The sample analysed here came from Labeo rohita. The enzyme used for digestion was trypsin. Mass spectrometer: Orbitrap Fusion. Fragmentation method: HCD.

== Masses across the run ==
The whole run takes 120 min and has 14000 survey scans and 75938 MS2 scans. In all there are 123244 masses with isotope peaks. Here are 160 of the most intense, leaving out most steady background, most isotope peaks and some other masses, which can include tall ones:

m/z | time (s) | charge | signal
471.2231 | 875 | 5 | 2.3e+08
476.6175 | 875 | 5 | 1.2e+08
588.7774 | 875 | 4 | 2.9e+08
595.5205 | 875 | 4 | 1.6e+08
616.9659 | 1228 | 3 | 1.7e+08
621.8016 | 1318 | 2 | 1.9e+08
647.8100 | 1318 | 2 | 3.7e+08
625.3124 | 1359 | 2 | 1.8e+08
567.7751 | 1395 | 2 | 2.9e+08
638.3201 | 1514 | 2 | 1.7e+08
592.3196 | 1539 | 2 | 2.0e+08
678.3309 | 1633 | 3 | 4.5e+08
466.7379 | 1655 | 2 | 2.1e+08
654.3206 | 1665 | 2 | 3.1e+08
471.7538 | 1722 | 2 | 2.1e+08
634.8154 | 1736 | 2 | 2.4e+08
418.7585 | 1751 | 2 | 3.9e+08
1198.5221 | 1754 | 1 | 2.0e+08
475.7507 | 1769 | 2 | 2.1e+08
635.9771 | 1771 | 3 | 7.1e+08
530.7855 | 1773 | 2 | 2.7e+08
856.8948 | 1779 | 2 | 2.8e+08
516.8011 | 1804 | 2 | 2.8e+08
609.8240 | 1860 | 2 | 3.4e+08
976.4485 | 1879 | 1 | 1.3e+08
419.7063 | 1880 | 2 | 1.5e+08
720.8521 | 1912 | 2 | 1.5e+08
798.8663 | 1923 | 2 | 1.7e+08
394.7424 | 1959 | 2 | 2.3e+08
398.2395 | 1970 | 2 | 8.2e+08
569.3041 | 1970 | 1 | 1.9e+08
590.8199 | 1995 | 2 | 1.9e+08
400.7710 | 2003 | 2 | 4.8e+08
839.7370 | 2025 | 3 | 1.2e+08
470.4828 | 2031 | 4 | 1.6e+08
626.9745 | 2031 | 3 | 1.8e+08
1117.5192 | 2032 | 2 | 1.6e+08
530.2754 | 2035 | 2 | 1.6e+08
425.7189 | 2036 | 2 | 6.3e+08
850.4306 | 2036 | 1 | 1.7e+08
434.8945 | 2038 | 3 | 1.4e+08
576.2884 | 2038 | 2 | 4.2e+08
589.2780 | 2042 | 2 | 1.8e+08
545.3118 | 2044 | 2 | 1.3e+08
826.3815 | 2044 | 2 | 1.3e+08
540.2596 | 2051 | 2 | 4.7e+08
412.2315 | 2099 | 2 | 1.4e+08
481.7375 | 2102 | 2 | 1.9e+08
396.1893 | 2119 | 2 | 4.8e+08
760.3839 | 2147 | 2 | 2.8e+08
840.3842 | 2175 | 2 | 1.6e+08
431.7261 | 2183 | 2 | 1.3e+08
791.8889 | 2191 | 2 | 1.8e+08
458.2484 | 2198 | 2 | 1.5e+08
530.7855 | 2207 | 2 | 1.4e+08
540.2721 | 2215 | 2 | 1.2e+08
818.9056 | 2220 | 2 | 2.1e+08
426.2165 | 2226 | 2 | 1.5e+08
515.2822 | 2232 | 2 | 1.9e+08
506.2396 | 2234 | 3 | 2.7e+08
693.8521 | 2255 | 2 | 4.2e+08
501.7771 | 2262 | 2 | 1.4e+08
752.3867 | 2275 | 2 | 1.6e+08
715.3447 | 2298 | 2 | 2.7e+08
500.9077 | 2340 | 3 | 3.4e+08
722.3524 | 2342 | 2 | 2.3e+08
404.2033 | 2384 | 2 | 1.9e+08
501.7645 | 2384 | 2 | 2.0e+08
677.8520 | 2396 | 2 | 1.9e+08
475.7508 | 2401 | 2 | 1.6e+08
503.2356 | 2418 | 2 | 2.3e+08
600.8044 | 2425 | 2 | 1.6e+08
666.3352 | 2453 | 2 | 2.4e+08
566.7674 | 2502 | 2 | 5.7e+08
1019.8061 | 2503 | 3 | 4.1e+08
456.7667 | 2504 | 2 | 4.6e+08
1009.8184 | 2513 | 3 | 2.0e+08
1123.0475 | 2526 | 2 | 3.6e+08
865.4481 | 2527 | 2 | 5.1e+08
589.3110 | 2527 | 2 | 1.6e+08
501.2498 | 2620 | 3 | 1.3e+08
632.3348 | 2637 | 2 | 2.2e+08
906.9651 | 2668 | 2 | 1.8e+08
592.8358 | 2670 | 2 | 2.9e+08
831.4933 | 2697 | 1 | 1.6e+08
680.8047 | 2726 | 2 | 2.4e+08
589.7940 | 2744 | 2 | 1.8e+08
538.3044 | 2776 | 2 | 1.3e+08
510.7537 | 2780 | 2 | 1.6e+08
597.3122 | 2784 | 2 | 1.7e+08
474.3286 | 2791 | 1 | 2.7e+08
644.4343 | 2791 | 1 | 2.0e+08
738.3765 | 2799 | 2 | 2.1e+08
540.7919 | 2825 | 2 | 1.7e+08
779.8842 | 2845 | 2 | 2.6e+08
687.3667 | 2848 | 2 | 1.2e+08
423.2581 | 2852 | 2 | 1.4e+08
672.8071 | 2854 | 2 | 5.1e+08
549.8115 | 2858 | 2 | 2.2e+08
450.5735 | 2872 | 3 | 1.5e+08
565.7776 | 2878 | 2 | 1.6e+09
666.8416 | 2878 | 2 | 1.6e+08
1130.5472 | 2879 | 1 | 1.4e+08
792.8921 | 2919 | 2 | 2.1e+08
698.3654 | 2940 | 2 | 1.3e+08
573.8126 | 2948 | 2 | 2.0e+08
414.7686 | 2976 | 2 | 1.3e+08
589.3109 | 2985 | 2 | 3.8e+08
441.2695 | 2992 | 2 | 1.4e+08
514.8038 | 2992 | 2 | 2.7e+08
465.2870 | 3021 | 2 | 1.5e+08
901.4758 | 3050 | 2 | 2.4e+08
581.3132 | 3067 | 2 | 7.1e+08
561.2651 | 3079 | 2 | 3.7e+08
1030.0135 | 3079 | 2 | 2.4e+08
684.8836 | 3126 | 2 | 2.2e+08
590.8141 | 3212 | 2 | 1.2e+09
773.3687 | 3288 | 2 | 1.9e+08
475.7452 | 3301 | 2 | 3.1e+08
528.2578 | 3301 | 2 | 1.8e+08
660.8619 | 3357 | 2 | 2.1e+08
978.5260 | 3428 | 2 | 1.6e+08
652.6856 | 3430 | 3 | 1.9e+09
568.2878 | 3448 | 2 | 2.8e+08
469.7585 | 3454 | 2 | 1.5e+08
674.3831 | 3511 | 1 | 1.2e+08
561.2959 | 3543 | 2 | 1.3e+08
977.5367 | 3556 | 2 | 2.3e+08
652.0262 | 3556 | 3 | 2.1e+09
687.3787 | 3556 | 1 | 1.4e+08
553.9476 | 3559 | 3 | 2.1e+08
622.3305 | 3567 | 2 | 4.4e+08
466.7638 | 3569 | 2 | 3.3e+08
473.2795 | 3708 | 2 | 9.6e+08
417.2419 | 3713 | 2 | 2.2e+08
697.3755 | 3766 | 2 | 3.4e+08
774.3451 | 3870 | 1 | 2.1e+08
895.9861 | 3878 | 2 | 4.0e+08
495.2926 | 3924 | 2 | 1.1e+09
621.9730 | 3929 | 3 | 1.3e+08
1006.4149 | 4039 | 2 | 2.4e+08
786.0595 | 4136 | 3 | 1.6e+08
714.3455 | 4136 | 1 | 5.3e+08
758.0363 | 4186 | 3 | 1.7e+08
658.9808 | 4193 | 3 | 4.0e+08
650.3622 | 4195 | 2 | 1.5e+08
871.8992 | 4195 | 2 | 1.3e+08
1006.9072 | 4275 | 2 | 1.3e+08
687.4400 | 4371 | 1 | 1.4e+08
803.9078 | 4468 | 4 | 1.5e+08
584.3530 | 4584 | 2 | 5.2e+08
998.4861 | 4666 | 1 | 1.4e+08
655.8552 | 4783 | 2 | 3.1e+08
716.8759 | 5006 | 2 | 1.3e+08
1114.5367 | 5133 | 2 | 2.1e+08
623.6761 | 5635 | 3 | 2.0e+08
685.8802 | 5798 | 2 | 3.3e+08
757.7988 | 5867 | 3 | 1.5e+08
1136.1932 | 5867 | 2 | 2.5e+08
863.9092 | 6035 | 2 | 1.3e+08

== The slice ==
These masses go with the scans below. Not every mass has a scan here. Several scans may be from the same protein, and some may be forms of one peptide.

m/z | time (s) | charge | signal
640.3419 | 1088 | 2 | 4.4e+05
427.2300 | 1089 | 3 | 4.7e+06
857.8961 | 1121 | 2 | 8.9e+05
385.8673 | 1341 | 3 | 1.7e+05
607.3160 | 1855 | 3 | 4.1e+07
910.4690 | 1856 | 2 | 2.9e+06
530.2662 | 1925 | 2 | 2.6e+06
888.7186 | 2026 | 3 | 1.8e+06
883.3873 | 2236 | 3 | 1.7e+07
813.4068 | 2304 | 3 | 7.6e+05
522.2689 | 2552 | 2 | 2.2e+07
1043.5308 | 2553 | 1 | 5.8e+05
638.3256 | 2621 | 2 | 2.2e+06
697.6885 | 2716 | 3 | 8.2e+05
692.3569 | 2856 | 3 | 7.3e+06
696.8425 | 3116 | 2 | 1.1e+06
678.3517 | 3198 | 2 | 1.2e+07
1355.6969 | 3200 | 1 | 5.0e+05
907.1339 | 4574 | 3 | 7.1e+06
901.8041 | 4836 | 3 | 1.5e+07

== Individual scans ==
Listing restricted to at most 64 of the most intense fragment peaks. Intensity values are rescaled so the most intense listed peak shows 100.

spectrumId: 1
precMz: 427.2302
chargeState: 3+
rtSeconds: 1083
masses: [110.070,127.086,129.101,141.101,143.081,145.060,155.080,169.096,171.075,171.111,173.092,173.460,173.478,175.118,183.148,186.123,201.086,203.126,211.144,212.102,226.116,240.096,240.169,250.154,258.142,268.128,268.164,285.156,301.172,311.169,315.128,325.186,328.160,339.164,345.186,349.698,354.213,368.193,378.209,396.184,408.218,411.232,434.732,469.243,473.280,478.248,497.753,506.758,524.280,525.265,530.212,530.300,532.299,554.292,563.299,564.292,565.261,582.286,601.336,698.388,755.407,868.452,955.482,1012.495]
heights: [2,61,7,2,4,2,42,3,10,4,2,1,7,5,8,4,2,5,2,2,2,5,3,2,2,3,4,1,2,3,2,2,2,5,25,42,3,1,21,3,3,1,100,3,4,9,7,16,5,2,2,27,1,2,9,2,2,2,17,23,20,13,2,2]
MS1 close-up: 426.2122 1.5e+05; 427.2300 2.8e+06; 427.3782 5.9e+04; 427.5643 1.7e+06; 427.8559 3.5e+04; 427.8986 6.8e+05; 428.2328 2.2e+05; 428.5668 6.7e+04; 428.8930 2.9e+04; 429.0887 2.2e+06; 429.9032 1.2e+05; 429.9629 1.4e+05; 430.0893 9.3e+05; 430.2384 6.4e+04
Peptide candidates:
#1 GPLGSP(ox)GPAGKP(ox)GR: 75%
Protein: Collagen alpha-1(V) chain (H4Q32_019699, A0ABQ8LLN9), if the peptide is right
Peak assignments: 127.086 -> a2, 141.101 -> int PA-CO, 143.081 -> int P(ox)G-CO, 145.060 -> int GS, 155.080 -> b2, 169.096 -> int PA, 171.075 -> int P(ox)G, 171.111 -> int LG, 173.092 -> int SP(ox)-CO, 175.118 -> y1, 183.148 -> int PL-CO, 186.123 -> int GK, 201.086 -> int SP(ox), 211.144 -> int PL, 226.116 -> int GPA, 240.169 -> a3, 250.154 -> b3-H2O, 258.142 -> int LGS, 268.128 -> int P(ox)GP, 268.164 -> b3, 301.172 -> y6^2+, 315.128 -> int GSP(ox)G, 325.186 -> b4, 328.160 -> y3-NH3, 339.164 -> int P(ox)GPA, 345.186 -> y3, 349.698 -> y7^2+, 354.213 -> int PAGK, 378.209 -> y8^2+, 396.184 -> int P(ox)GPAG, 408.218 -> y13^3+, 434.732 -> y9^2+, 469.243 -> y10-H2O^2+, 473.280 -> y4, 478.248 -> y10^2+, 497.753 -> y11-H2O^2+, 506.758 -> y11^2+, 524.280 -> int P(ox)GPAGK, 525.265 -> b6, 530.300 -> y5, 554.292 -> y12-H2O^2+, 563.299 -> y12^2+, 582.286 -> b7, 601.336 -> y6, 698.388 -> y7, 755.407 -> y8, 868.452 -> y9, 955.482 -> y10

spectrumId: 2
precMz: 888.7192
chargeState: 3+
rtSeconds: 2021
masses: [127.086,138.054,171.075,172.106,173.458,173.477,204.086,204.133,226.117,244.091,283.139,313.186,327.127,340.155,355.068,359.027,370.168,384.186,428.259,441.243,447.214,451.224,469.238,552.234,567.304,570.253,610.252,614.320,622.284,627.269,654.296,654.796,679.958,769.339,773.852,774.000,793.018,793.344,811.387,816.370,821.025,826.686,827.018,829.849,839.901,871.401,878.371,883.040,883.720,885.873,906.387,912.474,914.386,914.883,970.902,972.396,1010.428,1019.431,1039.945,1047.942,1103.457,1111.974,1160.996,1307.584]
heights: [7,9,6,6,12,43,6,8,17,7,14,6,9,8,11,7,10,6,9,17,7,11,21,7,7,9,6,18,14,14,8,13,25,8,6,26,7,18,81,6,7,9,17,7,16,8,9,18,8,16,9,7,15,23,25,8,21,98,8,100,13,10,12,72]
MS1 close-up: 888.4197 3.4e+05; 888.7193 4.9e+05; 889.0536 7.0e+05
Peptide candidates:
#1 GETGPQGPP(ox)GP(ox)P(ox)GEDGERGDDGEVGPR: 40%
Protein: Collagen alpha-1(V) chain (H4Q32_019699, A0ABQ8LLN9), if the peptide is right
Peak assignments: 283.139 -> int GPQ, 327.127 -> b4-H2O, 384.186 -> int TGPQ, 428.259 -> y4, 552.234 -> b6-H2O, 570.253 -> b6, 614.320 -> y6, 622.284 -> y12^2+, 627.269 -> b7, 826.686 -> y25^3+, 827.018 -> y25^3+ iso1, 883.040 -> parent-NH3^3+, 885.873 -> y17^2+, 914.386 -> y18^2+, 914.883 -> y18^2+ iso1, 970.902 -> y19^2+, 1010.428 -> y20-H2O^2+, 1019.431 -> y20^2+, 1047.942 -> y21^2+, 1103.457 -> b12-NH3, 1111.974 -> y22^2+

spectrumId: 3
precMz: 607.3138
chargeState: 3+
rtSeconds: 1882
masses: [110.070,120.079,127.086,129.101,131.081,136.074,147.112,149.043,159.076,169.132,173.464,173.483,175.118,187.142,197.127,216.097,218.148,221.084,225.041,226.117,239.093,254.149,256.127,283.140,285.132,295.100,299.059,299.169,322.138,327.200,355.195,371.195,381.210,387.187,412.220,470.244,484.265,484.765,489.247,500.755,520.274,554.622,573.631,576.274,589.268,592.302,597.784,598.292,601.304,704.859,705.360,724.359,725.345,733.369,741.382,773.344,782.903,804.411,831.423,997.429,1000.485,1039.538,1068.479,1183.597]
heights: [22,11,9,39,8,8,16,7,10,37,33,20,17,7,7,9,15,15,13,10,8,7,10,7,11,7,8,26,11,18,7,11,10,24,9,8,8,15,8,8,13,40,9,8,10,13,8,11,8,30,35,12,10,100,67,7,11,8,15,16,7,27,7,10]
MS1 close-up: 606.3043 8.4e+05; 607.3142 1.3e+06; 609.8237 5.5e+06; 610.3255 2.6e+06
Peptide candidates:
#1 TGPVGPQGSP(ox)GKP(ox)GPEGLR: 35%
Protein: Collagen alpha-1(V) chain (H4Q32_019699, A0ABQ8LLN9), if the peptide is right
Peak assignments: 131.081 -> a2, 159.076 -> b2, 175.118 -> y1, 254.149 -> int GPV, 256.127 -> b3, 283.140 -> int GPQ, 299.169 -> int P(ox)GK, 327.200 -> a4, 355.195 -> b4, 371.195 -> y7^2+, 412.220 -> b5, 520.274 -> y10^2+, 554.622 -> y17^3+, 573.631 -> y18^3+, 592.302 -> y12^2+, 601.304 -> parent-H2O^3+, 704.859 -> y14^2+, 705.360 -> y14^2+ iso1, 724.359 -> y7-NH3, 733.369 -> y15^2+, 741.382 -> y7, 782.903 -> y16^2+, 831.423 -> y17^2+, 1039.538 -> y10, 1183.597 -> y12

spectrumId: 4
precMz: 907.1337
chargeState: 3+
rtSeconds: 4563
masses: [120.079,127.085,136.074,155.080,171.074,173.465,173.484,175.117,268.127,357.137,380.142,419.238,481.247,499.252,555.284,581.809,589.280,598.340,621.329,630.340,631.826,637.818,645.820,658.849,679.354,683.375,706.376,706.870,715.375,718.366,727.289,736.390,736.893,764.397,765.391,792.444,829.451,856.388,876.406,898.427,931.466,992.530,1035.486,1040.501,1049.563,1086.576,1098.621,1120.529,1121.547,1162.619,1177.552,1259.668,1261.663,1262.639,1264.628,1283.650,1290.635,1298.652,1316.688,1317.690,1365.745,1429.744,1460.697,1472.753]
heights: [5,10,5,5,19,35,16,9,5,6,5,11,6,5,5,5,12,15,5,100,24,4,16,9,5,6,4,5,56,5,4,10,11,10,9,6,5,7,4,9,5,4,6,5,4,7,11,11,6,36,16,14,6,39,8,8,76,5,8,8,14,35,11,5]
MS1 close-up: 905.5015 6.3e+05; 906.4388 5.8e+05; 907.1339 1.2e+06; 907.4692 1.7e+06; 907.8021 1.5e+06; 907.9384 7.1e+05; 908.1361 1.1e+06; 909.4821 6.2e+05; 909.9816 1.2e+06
Peptide candidates:
#1 GPP(ox)GRP(ox)GLP(ox)GADGLP(ox)GPP(ox)GTVLM(ox)LPFR: 60%
#2 GP(ox)PGRP(ox)GLP(ox)GADGLP(ox)GPP(ox)GTVLM(ox)LPFR: 10%
Protein: Collagen alpha-1(V) chain (H4Q32_019699, A0ABQ8LLN9), if the peptide is right
Peak assignments (first sequence): 120.079 -> immonium F, 127.085 -> a2, 155.080 -> b2, 171.074 -> int P(ox)G, 175.117 -> y1, 268.127 -> b3, 357.137 -> int P(ox)GAD, 419.238 -> y3, 481.247 -> b5, 581.809 -> y10^2+, 589.280 -> b13^2+, 598.340 -> y11-CH4SO^2+, 621.329 -> y11-H2O^2+, 630.340 -> y11^2+, 645.820 -> b14^2+, 658.849 -> y12^2+, 679.354 -> y5, 683.375 -> y13-CH4SO^2+, 706.376 -> y13-H2O^2+, 706.870 -> y13-NH3^2+, 715.375 -> y13^2+, 764.397 -> b8, 792.444 -> y6, 1049.563 -> y9, 1098.621 -> y10-CH4SO, 1120.529 -> b12, 1162.619 -> y10, 1177.552 -> b13, 1259.668 -> y11, 1262.639 -> a14, 1264.628 -> b26-NH3^2+, 1290.635 -> b14, 1316.688 -> y12, 1317.690 -> y12 iso1, 1365.745 -> y13-CH4SO, 1429.744 -> y13, 1460.697 -> b16

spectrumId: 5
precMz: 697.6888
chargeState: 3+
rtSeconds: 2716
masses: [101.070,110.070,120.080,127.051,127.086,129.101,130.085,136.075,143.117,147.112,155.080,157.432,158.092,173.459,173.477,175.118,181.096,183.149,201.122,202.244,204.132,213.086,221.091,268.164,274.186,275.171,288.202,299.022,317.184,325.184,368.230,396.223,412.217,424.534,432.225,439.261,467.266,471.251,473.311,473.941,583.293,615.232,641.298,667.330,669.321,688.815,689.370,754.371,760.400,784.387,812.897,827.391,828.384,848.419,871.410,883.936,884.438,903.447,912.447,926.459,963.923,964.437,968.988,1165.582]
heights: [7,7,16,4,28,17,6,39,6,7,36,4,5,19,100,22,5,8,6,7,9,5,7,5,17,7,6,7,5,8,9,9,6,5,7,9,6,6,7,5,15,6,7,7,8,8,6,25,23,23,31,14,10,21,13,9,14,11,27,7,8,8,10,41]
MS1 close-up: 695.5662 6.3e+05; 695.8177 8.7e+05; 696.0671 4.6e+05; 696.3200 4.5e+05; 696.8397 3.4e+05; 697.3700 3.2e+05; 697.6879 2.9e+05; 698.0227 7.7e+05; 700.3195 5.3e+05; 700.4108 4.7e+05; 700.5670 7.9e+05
Peptide candidates:
#1 GPLGAAGPTGFP(ox)GP(ox)KGP(ox)P(ox)GPP(ox)GK: 45%
#2 GPLGAAGPTGFP(ox)GP(ox)KGPP(ox)GP(ox)P(ox)GK: 25%
Protein: Collagen alpha-1(V) chain (H4Q32_019699, A0ABQ8LLN9), if the peptide is right
Peak assignments (first sequence): 120.080 -> immonium F, 127.086 -> a2, 129.101 -> y1-H2O, 130.085 -> y1-NH3, 147.112 -> y1, 155.080 -> b2, 204.132 -> y2, 268.164 -> b3, 317.184 -> y3, 325.184 -> b4, 368.230 -> a5, 396.223 -> b5, 412.217 -> int P(ox)GP(ox)K, 439.261 -> a6, 467.266 -> b6, 471.251 -> y5, 583.293 -> y12^2+, 754.371 -> y8, 784.387 -> y16^2+, 812.897 -> y17^2+, 848.419 -> y18^2+, 883.936 -> y19^2+, 884.438 -> y19^2+ iso1, 903.447 -> y20-H2O^2+, 912.447 -> y20^2+, 926.459 -> b11, 968.988 -> y21^2+, 1165.582 -> y12

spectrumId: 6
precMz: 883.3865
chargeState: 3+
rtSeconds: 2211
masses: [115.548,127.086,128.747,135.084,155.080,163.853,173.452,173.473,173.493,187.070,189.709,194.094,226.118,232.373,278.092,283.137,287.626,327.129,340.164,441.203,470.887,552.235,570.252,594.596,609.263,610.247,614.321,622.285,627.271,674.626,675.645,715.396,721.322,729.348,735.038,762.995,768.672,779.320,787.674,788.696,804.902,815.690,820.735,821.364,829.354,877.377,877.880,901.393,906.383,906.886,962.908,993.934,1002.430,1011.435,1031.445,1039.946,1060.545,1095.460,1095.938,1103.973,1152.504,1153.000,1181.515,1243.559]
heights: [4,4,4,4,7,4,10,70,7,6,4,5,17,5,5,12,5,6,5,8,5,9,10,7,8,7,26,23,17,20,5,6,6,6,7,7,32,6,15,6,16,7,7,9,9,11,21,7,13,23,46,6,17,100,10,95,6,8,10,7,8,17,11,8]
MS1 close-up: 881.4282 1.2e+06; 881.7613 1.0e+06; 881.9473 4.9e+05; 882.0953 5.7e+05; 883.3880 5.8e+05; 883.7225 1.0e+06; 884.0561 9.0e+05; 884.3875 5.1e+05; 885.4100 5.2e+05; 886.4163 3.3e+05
Peptide candidates:
#1 GETGPQGPP(ox)GPP(ox)GEDGERGDDGEVGPR: 75%
Protein: Collagen alpha-1(V) chain (H4Q32_019699, A0ABQ8LLN9), if the peptide is right
Peak assignments: 127.086 -> int GP-CO, 155.080 -> int GP, 187.070 -> b2, 226.118 -> int PQ, 283.137 -> int GPQ, 327.129 -> b4-H2O, 552.235 -> b6-H2O, 570.252 -> b6, 609.263 -> b7-H2O, 610.247 -> b7-NH3, 614.321 -> y6, 622.285 -> y12^2+, 627.271 -> b7, 729.348 -> y7, 787.674 -> y24^3+, 821.364 -> y25^3+, 829.354 -> y16^2+, 877.377 -> parent-H2O^3+, 877.880 -> y17^2+, 901.393 -> y9, 906.383 -> y18^2+, 906.886 -> y18^2+ iso1, 962.908 -> y19^2+, 1002.430 -> y20-H2O^2+, 1011.435 -> y20^2+, 1031.445 -> y21-NH3^2+, 1039.946 -> y21^2+, 1095.460 -> y22-NH3^2+, 1103.973 -> y22^2+, 1152.504 -> y23^2+, 1153.000 -> y23^2+ iso1, 1243.559 -> y12

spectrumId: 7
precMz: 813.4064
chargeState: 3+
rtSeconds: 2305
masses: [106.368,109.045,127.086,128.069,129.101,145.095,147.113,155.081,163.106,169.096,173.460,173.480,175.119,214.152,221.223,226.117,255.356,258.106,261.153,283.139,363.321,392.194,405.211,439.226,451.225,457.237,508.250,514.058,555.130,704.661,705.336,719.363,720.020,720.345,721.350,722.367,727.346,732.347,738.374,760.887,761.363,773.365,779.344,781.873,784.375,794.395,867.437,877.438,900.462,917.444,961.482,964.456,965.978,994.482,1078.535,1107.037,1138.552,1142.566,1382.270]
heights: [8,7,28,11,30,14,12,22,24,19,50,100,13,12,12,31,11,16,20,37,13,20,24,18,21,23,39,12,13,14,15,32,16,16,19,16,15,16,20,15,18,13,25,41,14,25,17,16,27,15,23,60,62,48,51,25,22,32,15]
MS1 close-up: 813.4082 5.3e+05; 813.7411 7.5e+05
Peptide candidates:
#1 GPAGPAGPTGLP(ox)GRP(ox)GPQGPP(ox)GP(ox)AGEK: 20%
#2 GPAGPAGPTGLP(ox)GRP(ox)GPQGP(ox)P(ox)GPAGEK: 15%
Protein: Collagen alpha-1(V) chain (H4Q32_019699, A0ABQ8LLN9), if the peptide is right
Peak assignments (first sequence): 127.086 -> a2, 129.101 -> y1-H2O, 147.113 -> y1, 155.081 -> b2, 226.117 -> b3, 258.106 -> int AGE, 283.139 -> b4, 451.225 -> b6, 508.250 -> b7, 773.365 -> y16-NH3^2+, 781.873 -> y16^2+, 784.375 -> y8, 794.395 -> y26^3+, 867.437 -> b20-H2O^2+, 917.444 -> y19^2+, 961.482 -> b22^2+, 965.978 -> y20^2+, 994.482 -> y21^2+, 1078.535 -> y23^2+, 1107.037 -> y24^2+, 1142.566 -> y25^2+

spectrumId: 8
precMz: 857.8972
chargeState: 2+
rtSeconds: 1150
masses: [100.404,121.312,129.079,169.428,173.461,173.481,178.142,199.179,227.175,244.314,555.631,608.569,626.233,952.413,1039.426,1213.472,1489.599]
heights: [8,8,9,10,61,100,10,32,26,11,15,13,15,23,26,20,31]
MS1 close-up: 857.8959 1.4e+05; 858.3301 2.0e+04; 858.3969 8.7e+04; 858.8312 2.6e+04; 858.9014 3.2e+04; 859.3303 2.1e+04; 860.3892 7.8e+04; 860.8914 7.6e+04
Peptide candidates:
#1 IITSSSSSSSSSGGGGGSGR: 60%
Protein: Collagen alpha-1(V) chain (H4Q32_019699, A0ABQ8LLN9), if the peptide is right
Peak assignments: 199.179 -> a2, 227.175 -> b2, 952.413 -> y12, 1039.426 -> y13

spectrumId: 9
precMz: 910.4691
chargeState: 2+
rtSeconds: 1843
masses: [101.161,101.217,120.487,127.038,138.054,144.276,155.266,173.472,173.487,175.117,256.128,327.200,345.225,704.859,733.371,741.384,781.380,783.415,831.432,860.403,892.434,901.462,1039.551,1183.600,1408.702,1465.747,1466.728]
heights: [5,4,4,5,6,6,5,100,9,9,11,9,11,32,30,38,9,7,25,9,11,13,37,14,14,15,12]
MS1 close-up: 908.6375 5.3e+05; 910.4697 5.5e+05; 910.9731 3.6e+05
Peptide candidates:
#1 TGPVGPQGSP(ox)GKP(ox)GPEGLR: 70%
Protein: Collagen alpha-1(V) chain (H4Q32_019699, A0ABQ8LLN9), if the peptide is right
Peak assignments: 175.117 -> y1, 256.128 -> b3, 345.225 -> y3, 704.859 -> y14^2+, 733.371 -> y15^2+, 741.384 -> y7, 781.380 -> b9, 831.432 -> y17^2+, 901.462 -> parent-H2O^2+, 1039.551 -> y10, 1183.600 -> y12, 1408.702 -> y14, 1465.747 -> y15

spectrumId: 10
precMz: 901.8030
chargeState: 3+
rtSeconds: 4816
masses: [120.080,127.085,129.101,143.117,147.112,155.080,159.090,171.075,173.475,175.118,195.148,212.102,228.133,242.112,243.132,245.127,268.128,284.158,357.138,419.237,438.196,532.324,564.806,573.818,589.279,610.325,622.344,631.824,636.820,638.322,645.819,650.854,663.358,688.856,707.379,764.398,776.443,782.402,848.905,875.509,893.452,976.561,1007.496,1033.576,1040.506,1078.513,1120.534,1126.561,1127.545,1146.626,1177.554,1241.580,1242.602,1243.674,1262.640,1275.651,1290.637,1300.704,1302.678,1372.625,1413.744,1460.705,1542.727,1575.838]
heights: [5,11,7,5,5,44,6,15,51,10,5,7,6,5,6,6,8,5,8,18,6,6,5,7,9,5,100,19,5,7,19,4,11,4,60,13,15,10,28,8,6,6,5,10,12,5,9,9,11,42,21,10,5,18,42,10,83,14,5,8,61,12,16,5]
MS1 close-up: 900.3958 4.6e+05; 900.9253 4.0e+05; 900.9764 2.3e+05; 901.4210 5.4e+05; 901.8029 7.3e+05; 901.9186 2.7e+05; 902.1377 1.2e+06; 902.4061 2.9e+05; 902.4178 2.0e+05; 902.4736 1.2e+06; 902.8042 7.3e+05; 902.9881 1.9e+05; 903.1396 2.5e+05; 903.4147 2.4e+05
Peptide candidates:
#1 GPP(ox)GRP(ox)GLP(ox)GADGLP(ox)GPP(ox)GTVLMLPFR: 55%
#2 GP(ox)PGRP(ox)GLP(ox)GADGLP(ox)GPP(ox)GTVLMLPFR: 5%
Protein: Collagen alpha-1(V) chain (H4Q32_019699, A0ABQ8LLN9), if the peptide is right
Peak assignments (first sequence): 120.080 -> immonium F, 127.085 -> a2, 155.080 -> b2, 171.075 -> int P(ox)G, 175.118 -> y1, 242.112 -> int P(ox)GA, 245.127 -> int PF, 268.128 -> b3, 284.158 -> int P(ox)GL, 357.138 -> int P(ox)GAD, 419.237 -> y3, 438.196 -> int P(ox)GPP(ox)G, 532.324 -> y4, 564.806 -> y10-H2O^2+, 573.818 -> y10^2+, 589.279 -> b13^2+, 610.325 -> int P(ox)GRP(ox)GL, 622.344 -> y11^2+, 636.820 -> b14-H2O^2+, 645.819 -> b14^2+, 650.854 -> y12^2+, 663.358 -> y5, 707.379 -> y13^2+, 764.398 -> b8, 776.443 -> y6, 875.509 -> y7, 976.561 -> y8, 1033.576 -> y9, 1120.534 -> b12, 1146.626 -> y10, 1177.554 -> b13, 1243.674 -> y11, 1262.640 -> a14, 1290.637 -> b14, 1300.704 -> y12, 1413.744 -> y13, 1460.705 -> b16

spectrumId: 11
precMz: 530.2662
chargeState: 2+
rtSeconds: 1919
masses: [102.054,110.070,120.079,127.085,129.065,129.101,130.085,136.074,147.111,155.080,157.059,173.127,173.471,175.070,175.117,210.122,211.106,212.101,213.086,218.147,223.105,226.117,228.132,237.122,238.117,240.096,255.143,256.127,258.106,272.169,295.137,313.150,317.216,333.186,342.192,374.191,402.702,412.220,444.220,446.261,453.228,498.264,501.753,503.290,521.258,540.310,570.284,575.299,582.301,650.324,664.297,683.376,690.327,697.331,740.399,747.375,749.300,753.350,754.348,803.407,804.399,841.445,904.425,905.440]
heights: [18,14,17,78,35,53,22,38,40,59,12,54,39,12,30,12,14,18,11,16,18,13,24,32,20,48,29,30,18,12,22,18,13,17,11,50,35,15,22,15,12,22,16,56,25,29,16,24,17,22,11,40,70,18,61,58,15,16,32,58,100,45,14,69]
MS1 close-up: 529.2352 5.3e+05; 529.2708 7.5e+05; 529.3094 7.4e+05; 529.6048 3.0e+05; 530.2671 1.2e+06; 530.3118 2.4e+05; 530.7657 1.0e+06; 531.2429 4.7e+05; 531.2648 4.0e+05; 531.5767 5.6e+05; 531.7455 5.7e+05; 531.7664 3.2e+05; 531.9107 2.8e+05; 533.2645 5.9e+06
Peptide candidates:
#1 GPTGPM(ox)GLTGR: 95%
#2 GPTGP(ox)MGLTGR: 5%
Protein: Collagen alpha-1(V) chain (H4Q32_019699, A0ABQ8LLN9)
Peak assignments (first sequence): 127.085 -> a2, 155.080 -> b2, 175.117 -> y1, 228.132 -> a3, 238.117 -> b3-H2O, 256.127 -> b3, 295.137 -> b4-H2O, 313.150 -> b4, 333.186 -> y3, 342.192 -> y7-CH4SO^2+, 374.191 -> y7^2+, 402.702 -> y8^2+, 444.220 -> y9-H2O^2+, 453.228 -> y9^2+, 498.264 -> parent-CH4SO^2+, 501.753 -> y10^2+, 503.290 -> y5, 521.258 -> parent-H2O^2+, 650.324 -> y6, 683.376 -> y7-CH4SO, 740.399 -> y8-CH4SO, 747.375 -> y7, 804.399 -> y8, 841.445 -> y9-CH4SO, 905.440 -> y9

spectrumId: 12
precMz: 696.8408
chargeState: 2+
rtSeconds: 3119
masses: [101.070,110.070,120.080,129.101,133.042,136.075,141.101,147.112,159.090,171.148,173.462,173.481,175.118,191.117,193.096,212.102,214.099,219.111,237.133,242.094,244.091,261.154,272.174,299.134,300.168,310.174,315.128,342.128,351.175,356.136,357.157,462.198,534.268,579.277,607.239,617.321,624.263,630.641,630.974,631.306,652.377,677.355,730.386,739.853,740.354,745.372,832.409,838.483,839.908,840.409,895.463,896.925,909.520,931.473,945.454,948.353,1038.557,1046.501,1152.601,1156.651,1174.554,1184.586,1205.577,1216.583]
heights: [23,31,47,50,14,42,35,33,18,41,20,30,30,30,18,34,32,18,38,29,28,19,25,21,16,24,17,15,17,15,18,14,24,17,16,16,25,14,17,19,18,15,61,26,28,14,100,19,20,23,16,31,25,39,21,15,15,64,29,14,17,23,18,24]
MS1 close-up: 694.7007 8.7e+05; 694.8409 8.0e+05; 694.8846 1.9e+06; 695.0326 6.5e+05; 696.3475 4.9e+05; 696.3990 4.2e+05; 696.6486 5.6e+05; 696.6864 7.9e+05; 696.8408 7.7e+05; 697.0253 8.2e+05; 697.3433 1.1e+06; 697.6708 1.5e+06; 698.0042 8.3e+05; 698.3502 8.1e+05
Peptide candidates:
#1 FAQDVSQDDLVR: 99%
Protein: Vacuolar-sorting protein SNF8 (ROHU_030132, A0A498LGX1)
Peak assignments: 101.070 -> immonium Q, 120.080 -> immonium F, 175.118 -> y1, 191.117 -> a2, 219.111 -> b2, 315.128 -> int AQD, 462.198 -> b4, 579.277 -> y10-NH3^2+, 617.321 -> y5, 745.372 -> y6, 832.409 -> y7, 931.473 -> y8, 1046.501 -> y9, 1174.554 -> y10

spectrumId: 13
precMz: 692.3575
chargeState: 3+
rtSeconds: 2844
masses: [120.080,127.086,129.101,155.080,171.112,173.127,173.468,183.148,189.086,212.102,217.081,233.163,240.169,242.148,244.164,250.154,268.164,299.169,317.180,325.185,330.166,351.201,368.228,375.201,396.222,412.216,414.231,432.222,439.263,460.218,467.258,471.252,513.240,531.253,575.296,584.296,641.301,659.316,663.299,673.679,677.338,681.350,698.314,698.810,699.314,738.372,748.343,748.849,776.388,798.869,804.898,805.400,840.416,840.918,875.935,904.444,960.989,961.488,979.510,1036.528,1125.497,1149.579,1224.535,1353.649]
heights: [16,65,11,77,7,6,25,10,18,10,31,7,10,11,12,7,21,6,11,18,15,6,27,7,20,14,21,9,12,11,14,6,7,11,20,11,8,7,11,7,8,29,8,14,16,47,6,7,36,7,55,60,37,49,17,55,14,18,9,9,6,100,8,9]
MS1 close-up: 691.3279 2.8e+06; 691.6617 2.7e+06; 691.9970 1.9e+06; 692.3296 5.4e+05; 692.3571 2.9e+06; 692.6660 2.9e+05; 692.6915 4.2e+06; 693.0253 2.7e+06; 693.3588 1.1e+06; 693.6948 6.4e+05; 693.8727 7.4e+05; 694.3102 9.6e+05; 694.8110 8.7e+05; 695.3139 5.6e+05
Peptide candidates:
#1 GPLGAAGPTGFP(ox)GP(ox)KGPP(ox)GPP(ox)GK: 75%
Protein: Collagen alpha-1(V) chain (H4Q32_019699, A0ABQ8LLN9), if the peptide is right
Peak assignments: 120.080 -> immonium F, 127.086 -> a2, 129.101 -> y1-H2O, 155.080 -> b2, 171.112 -> int LG, 240.169 -> a3, 242.148 -> int P(ox)K, 250.154 -> b3-H2O, 268.164 -> b3, 299.169 -> y3-H2O, 317.180 -> y3, 325.185 -> b4, 368.228 -> a5, 396.222 -> b5, 412.216 -> int P(ox)GP(ox)K, 414.231 -> y4, 439.263 -> a6, 467.258 -> b6, 471.252 -> y5, 575.296 -> y12^2+, 584.296 -> y6, 677.338 -> y14^2+, 681.350 -> y7, 738.372 -> y8, 776.388 -> y16^2+, 804.898 -> y17^2+, 805.400 -> y17^2+ iso1, 840.416 -> y18^2+, 840.918 -> y18^2+ iso1, 875.935 -> y19^2+, 904.444 -> y20^2+, 960.989 -> y21^2+, 961.488 -> y21^2+ iso1, 979.510 -> y10, 1036.528 -> y11, 1149.579 -> y12

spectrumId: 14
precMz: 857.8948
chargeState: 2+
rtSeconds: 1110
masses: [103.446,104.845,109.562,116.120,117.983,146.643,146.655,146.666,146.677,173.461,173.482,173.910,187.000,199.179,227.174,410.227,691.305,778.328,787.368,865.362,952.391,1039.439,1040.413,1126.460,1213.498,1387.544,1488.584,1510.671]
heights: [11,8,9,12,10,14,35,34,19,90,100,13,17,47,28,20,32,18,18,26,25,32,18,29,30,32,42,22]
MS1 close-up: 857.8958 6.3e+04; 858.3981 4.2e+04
Peptide candidates:
#1 IITSSSSSSSSSGGGGGSGR: 90%
Protein: Collagen alpha-1(V) chain (H4Q32_019699, A0ABQ8LLN9)
Peak assignments: 199.179 -> a2, 227.174 -> b2, 691.305 -> y9, 778.328 -> y10, 865.362 -> y11, 952.391 -> y12, 1039.439 -> y13, 1126.460 -> y14, 1213.498 -> y15, 1387.544 -> y17, 1488.584 -> y18

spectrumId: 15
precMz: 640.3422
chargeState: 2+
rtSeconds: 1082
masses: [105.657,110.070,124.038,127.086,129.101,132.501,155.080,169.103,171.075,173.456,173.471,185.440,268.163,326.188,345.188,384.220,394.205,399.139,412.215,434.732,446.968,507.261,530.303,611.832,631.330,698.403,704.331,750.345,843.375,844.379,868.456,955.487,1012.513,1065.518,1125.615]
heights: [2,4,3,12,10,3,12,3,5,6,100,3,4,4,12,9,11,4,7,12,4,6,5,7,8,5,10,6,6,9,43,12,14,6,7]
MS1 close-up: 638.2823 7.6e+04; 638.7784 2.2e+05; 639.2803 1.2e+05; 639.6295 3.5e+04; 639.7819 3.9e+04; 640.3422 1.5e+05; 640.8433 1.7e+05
Peptide candidates:
#1 GPLGSP(ox)GPAGKP(ox)GR: 75%
Protein: Collagen alpha-1(V) chain (H4Q32_019699, A0ABQ8LLN9), if the peptide is right
Peak assignments: 127.086 -> a2, 155.080 -> b2, 171.075 -> int P(ox)G, 268.163 -> b3, 345.188 -> y3, 384.220 -> a5, 394.205 -> b5-H2O, 412.215 -> b5, 434.732 -> y9^2+, 507.261 -> b6-H2O, 530.303 -> y5, 611.832 -> y13^2+, 631.330 -> parent-H2O^2+, 698.403 -> y7, 868.456 -> y9, 955.487 -> y10, 1012.513 -> y11, 1125.615 -> y12

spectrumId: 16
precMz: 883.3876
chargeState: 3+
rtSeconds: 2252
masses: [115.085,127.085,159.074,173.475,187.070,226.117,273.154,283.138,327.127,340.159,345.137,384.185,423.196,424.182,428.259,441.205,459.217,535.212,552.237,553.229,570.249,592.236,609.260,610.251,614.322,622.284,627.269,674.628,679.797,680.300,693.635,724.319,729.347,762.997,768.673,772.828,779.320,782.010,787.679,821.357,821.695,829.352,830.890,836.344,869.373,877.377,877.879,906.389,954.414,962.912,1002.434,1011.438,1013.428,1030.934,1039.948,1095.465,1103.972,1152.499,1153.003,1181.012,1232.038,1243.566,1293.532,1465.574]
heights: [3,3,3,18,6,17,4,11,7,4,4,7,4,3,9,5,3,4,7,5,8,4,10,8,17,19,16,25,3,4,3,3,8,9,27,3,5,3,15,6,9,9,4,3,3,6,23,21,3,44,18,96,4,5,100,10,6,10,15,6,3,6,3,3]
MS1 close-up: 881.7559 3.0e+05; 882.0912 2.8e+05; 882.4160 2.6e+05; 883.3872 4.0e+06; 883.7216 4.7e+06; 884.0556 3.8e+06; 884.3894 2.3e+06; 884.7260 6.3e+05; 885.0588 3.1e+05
Peptide candidates:
#1 GETGPQGPP(ox)GPP(ox)GEDGERGDDGEVGPR: 70%
Protein: Collagen alpha-1(V) chain (H4Q32_019699, A0ABQ8LLN9), if the peptide is right
Peak assignments: 159.074 -> a2, 187.070 -> b2, 226.117 -> int PQ, 283.138 -> int GPQ, 327.127 -> b4-H2O, 340.159 -> int GPQG, 345.137 -> b4, 384.185 -> int TGPQ, 424.182 -> b5-H2O, 428.259 -> y4, 552.237 -> b6-H2O, 570.249 -> b6, 609.260 -> b7-H2O, 614.322 -> y6, 622.284 -> y12^2+, 627.269 -> b7, 679.797 -> y13^2+, 680.300 -> y13^2+ iso1, 724.319 -> b8, 729.347 -> y7, 772.828 -> y15^2+, 787.679 -> y24^3+, 821.357 -> y25^3+, 821.695 -> y25^3+ iso1, 829.352 -> y16^2+, 869.373 -> y17-NH3^2+, 877.377 -> parent-H2O^3+, 877.879 -> y17^2+, 906.389 -> y18^2+, 962.912 -> y19^2+, 1002.434 -> y20-H2O^2+, 1011.438 -> y20^2+, 1030.934 -> y21-H2O^2+, 1039.948 -> y21^2+, 1095.465 -> y22-NH3^2+, 1103.972 -> y22^2+, 1152.499 -> y23^2+, 1153.003 -> y23^2+ iso1, 1181.012 -> y24^2+, 1243.566 -> y12

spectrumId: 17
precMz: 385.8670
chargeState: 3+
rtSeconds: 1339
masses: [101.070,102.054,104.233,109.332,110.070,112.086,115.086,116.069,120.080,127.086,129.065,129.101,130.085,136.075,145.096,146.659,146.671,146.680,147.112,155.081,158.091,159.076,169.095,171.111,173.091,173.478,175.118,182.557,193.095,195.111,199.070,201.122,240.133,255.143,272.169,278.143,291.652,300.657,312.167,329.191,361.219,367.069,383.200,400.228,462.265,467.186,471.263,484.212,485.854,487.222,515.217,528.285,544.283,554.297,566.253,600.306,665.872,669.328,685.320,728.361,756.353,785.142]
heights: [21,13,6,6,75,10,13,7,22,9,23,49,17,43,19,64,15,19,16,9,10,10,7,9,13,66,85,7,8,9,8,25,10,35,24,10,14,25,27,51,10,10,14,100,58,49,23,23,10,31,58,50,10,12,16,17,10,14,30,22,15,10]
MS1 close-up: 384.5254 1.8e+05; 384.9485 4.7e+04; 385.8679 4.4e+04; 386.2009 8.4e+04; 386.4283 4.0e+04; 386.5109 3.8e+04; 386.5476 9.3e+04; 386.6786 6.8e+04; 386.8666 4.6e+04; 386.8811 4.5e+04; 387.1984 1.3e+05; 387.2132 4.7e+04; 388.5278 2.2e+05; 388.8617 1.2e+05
Peptide candidates:
#1 GDRGELGAAGPR: 99%
Protein: Collagen alpha-1(V) chain (H4Q32_019699, A0ABQ8LLN9)
Peak assignments: 102.054 -> immonium E, 112.086 -> immonium R-NH3, 158.091 -> y1-NH3, 175.118 -> y1, 255.143 -> y2-NH3, 272.169 -> y2, 312.167 -> y3-NH3, 329.191 -> y3, 383.200 -> y4-NH3, 400.228 -> y4, 471.263 -> y5, 487.222 -> a5, 515.217 -> b5, 528.285 -> y6, 685.320 -> b7, 728.361 -> a8, 756.353 -> b8

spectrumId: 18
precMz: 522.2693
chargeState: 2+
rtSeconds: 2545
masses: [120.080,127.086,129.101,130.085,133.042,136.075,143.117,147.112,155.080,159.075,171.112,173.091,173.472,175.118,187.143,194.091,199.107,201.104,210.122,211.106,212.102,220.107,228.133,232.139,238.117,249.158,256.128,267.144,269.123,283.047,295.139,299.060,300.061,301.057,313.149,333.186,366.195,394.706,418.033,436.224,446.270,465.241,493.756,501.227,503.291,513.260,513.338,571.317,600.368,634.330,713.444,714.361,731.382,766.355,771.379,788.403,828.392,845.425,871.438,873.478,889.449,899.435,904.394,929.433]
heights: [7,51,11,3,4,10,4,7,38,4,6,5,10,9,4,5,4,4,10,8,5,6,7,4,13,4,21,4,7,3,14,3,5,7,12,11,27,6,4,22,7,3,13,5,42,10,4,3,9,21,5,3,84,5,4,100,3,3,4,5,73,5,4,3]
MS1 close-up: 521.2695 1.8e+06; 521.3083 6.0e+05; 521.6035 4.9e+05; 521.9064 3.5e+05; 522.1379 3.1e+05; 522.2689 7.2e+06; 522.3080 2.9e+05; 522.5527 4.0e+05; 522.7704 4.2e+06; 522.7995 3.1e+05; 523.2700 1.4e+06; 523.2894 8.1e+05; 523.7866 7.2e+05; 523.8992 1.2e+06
Relative to scan 11, the neutral mass is about 15.99 Da lighter. Recurring here: that scan's b2, b3, b4, y1, y3 and y5. Shifted by that mass, divided by the ion's charge: that scan's y6 to 634.330, y7 to 731.382, y7^2+ to 366.195, y8 to 788.403, y8^2+ to 394.706.
Peptide candidates:
#1 GPTGPMGLTGR: 99%
Protein: Collagen alpha-1(V) chain (H4Q32_019699, A0ABQ8LLN9)
Peak assignments: 127.086 -> a2, 143.117 -> int GL-CO, 155.080 -> b2, 159.075 -> int TG, 171.112 -> int GL, 175.118 -> y1, 199.107 -> int PT, 228.133 -> a3, 232.139 -> y2, 238.117 -> b3-H2O, 256.128 -> b3, 295.139 -> b4-H2O, 313.149 -> b4, 333.186 -> y3, 366.195 -> y7^2+, 394.706 -> y8^2+, 436.224 -> y9-H2O^2+, 446.270 -> y4, 493.756 -> y10^2+, 503.291 -> y5, 513.260 -> parent-H2O^2+, 634.330 -> y6, 714.361 -> y7-NH3, 731.382 -> y7, 771.379 -> y8-NH3, 788.403 -> y8, 871.438 -> y9-H2O, 889.449 -> y9

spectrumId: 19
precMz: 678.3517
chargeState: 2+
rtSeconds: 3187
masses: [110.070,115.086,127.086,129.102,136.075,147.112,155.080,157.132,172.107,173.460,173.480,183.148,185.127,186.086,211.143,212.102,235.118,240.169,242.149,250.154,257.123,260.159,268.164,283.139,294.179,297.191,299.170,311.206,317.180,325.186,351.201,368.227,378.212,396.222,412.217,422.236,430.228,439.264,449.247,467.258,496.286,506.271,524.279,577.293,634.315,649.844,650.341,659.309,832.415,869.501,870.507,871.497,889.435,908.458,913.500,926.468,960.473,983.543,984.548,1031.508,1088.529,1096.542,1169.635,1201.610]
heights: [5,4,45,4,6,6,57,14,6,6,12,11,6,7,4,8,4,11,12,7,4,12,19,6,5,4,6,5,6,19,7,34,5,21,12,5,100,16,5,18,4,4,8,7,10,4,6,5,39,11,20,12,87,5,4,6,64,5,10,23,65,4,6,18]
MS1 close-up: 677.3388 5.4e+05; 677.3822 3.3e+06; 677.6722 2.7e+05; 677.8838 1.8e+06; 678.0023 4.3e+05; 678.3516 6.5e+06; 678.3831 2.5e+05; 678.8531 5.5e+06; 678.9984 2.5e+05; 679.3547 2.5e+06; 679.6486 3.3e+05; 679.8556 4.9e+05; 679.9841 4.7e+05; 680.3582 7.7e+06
Peptide candidates:
#1 GPLGAAGPTGFP(ox)GP(ox)K: 90%
Protein: Collagen alpha-1(V) chain (H4Q32_019699, A0ABQ8LLN9)
Peak assignments: 127.086 -> a2, 129.102 -> y1-H2O, 147.112 -> y1, 155.080 -> b2, 183.148 -> int PL-CO, 211.143 -> int PL, 240.169 -> a3, 242.149 -> y2-H2O, 250.154 -> b3-H2O, 257.123 -> int GAAG, 260.159 -> y2, 268.164 -> b3, 297.191 -> a4, 299.170 -> y3-H2O, 317.180 -> y3, 325.186 -> b4, 368.227 -> a5, 378.212 -> b5-H2O, 396.222 -> b5, 412.217 -> y4-H2O, 430.228 -> y4, 439.264 -> a6, 449.247 -> b6-H2O, 467.258 -> b6, 496.286 -> a7, 506.271 -> b7-H2O, 524.279 -> b7, 577.293 -> y5, 634.315 -> y6, 832.415 -> y8, 889.435 -> y9, 908.458 -> b11-H2O, 926.468 -> b11, 960.473 -> y10, 1031.508 -> y11, 1088.529 -> y12, 1096.542 -> b13, 1201.610 -> y13

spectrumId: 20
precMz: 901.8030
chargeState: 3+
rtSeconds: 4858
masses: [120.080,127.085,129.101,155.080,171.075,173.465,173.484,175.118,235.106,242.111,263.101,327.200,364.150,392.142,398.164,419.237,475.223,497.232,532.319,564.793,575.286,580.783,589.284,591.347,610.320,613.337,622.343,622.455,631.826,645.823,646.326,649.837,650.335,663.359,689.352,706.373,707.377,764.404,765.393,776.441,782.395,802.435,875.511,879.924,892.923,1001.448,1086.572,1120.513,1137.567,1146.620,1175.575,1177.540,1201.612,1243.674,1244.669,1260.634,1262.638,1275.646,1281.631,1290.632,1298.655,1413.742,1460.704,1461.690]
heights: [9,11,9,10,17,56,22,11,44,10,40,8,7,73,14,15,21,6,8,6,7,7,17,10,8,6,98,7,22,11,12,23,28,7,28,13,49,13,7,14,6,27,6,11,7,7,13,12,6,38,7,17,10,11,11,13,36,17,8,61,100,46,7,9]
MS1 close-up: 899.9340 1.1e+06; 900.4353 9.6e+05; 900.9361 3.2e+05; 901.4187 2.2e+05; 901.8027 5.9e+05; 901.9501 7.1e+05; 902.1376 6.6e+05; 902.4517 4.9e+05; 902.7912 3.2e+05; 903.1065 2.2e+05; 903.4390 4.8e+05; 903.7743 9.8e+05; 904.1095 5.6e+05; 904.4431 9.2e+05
Peptide candidates:
#1 GPP(ox)GRP(ox)GLP(ox)GADGLP(ox)GPP(ox)GTVLMLPFR: 30%
Protein: Collagen alpha-1(V) chain (H4Q32_019699, A0ABQ8LLN9), if the peptide is right
Peak assignments: 120.080 -> immonium F, 127.085 -> a2, 155.080 -> b2, 175.118 -> y1, 242.111 -> int P(ox)GA, 419.237 -> y3, 532.319 -> y4, 589.284 -> b13^2+, 613.337 -> y11-H2O^2+, 622.343 -> y11^2+, 645.823 -> b14^2+, 646.326 -> y5-NH3, 663.359 -> y5, 707.377 -> y13^2+, 764.404 -> b8, 776.441 -> y6, 875.511 -> y7, 1146.620 -> y10, 1177.540 -> b13, 1243.674 -> y11, 1244.669 -> y11 iso1, 1262.638 -> a14, 1290.632 -> b14, 1413.742 -> y13, 1460.704 -> b16

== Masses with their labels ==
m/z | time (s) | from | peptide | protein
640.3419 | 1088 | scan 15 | GPLGSP(ox)GPAGKP(ox)GR (uncertain) | Collagen alpha-1(V) chain (A0ABQ8LLN9), if the peptide is right
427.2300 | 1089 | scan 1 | GPLGSP(ox)GPAGKP(ox)GR (uncertain) | Collagen alpha-1(V) chain (A0ABQ8LLN9), if the peptide is right
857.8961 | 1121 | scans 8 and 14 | IITSSSSSSSSSGGGGGSGR | Collagen alpha-1(V) chain (A0ABQ8LLN9)
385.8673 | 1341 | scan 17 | GDRGELGAAGPR | Collagen alpha-1(V) chain (A0ABQ8LLN9)
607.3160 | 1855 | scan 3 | TGPVGPQGSP(ox)GKP(ox)GPEGLR (only a guess) | Collagen alpha-1(V) chain (A0ABQ8LLN9), if the peptide is right
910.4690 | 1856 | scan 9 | TGPVGPQGSP(ox)GKP(ox)GPEGLR (uncertain) | Collagen alpha-1(V) chain (A0ABQ8LLN9), if the peptide is right
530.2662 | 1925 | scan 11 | GPTGPM(ox)GLTGR (site uncertain) | Collagen alpha-1(V) chain (A0ABQ8LLN9)
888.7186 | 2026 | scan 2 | GETGPQGPP(ox)GP(ox)P(ox)GEDGERGDDGEVGPR (only a guess) | Collagen alpha-1(V) chain (A0ABQ8LLN9), if the peptide is right
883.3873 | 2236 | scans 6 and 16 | GETGPQGPP(ox)GPP(ox)GEDGERGDDGEVGPR (uncertain) | Collagen alpha-1(V) chain (A0ABQ8LLN9), if the peptide is right
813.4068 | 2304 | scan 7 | GPAGPAGPTGLP(ox)GRP(ox)GPQGPP(ox)GP(ox)AGEK (only a guess) | Collagen alpha-1(V) chain (A0ABQ8LLN9), if the peptide is right
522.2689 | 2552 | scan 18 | GPTGPMGLTGR | Collagen alpha-1(V) chain (A0ABQ8LLN9)
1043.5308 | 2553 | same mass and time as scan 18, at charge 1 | GPTGPMGLTGR | Collagen alpha-1(V) chain (A0ABQ8LLN9)
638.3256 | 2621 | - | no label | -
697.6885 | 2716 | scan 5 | GPLGAAGPTGFP(ox)GP(ox)KGP(ox)P(ox)GPP(ox)GK (only a guess) | Collagen alpha-1(V) chain (A0ABQ8LLN9), if the peptide is right
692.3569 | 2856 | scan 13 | GPLGAAGPTGFP(ox)GP(ox)KGPP(ox)GPP(ox)GK (uncertain) | Collagen alpha-1(V) chain (A0ABQ8LLN9), if the peptide is right
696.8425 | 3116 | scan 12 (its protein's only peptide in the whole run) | FAQDVSQDDLVR | Vacuolar-sorting protein SNF8 (A0A498LGX1) (rests on one peptide)
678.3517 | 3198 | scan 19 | GPLGAAGPTGFP(ox)GP(ox)K | Collagen alpha-1(V) chain (A0ABQ8LLN9)
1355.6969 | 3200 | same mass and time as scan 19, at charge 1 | GPLGAAGPTGFP(ox)GP(ox)K | Collagen alpha-1(V) chain (A0ABQ8LLN9)
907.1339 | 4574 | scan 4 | GPP(ox)GRP(ox)GLP(ox)GADGLP(ox)GPP(ox)GTVLM(ox)LPFR (uncertain) | Collagen alpha-1(V) chain (A0ABQ8LLN9), if the peptide is right
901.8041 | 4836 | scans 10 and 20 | GPP(ox)GRP(ox)GLP(ox)GADGLP(ox)GPP(ox)GTVLMLPFR (uncertain) | Collagen alpha-1(V) chain (A0ABQ8LLN9), if the peptide is right

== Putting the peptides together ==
- Scans 11, 14, 17, 18 and 19: 4 peptides of Collagen alpha-1(V) chain (H4Q32_019699, A0ABQ8LLN9). These scans cover residues 146-165, 470-480, 750-761 and 873-887 of its 1677 residues. Scans 1, 2, 3, 4, 5, 6, 7, 8, 9, 10, 13, 15, 16 and 20 may belong here too.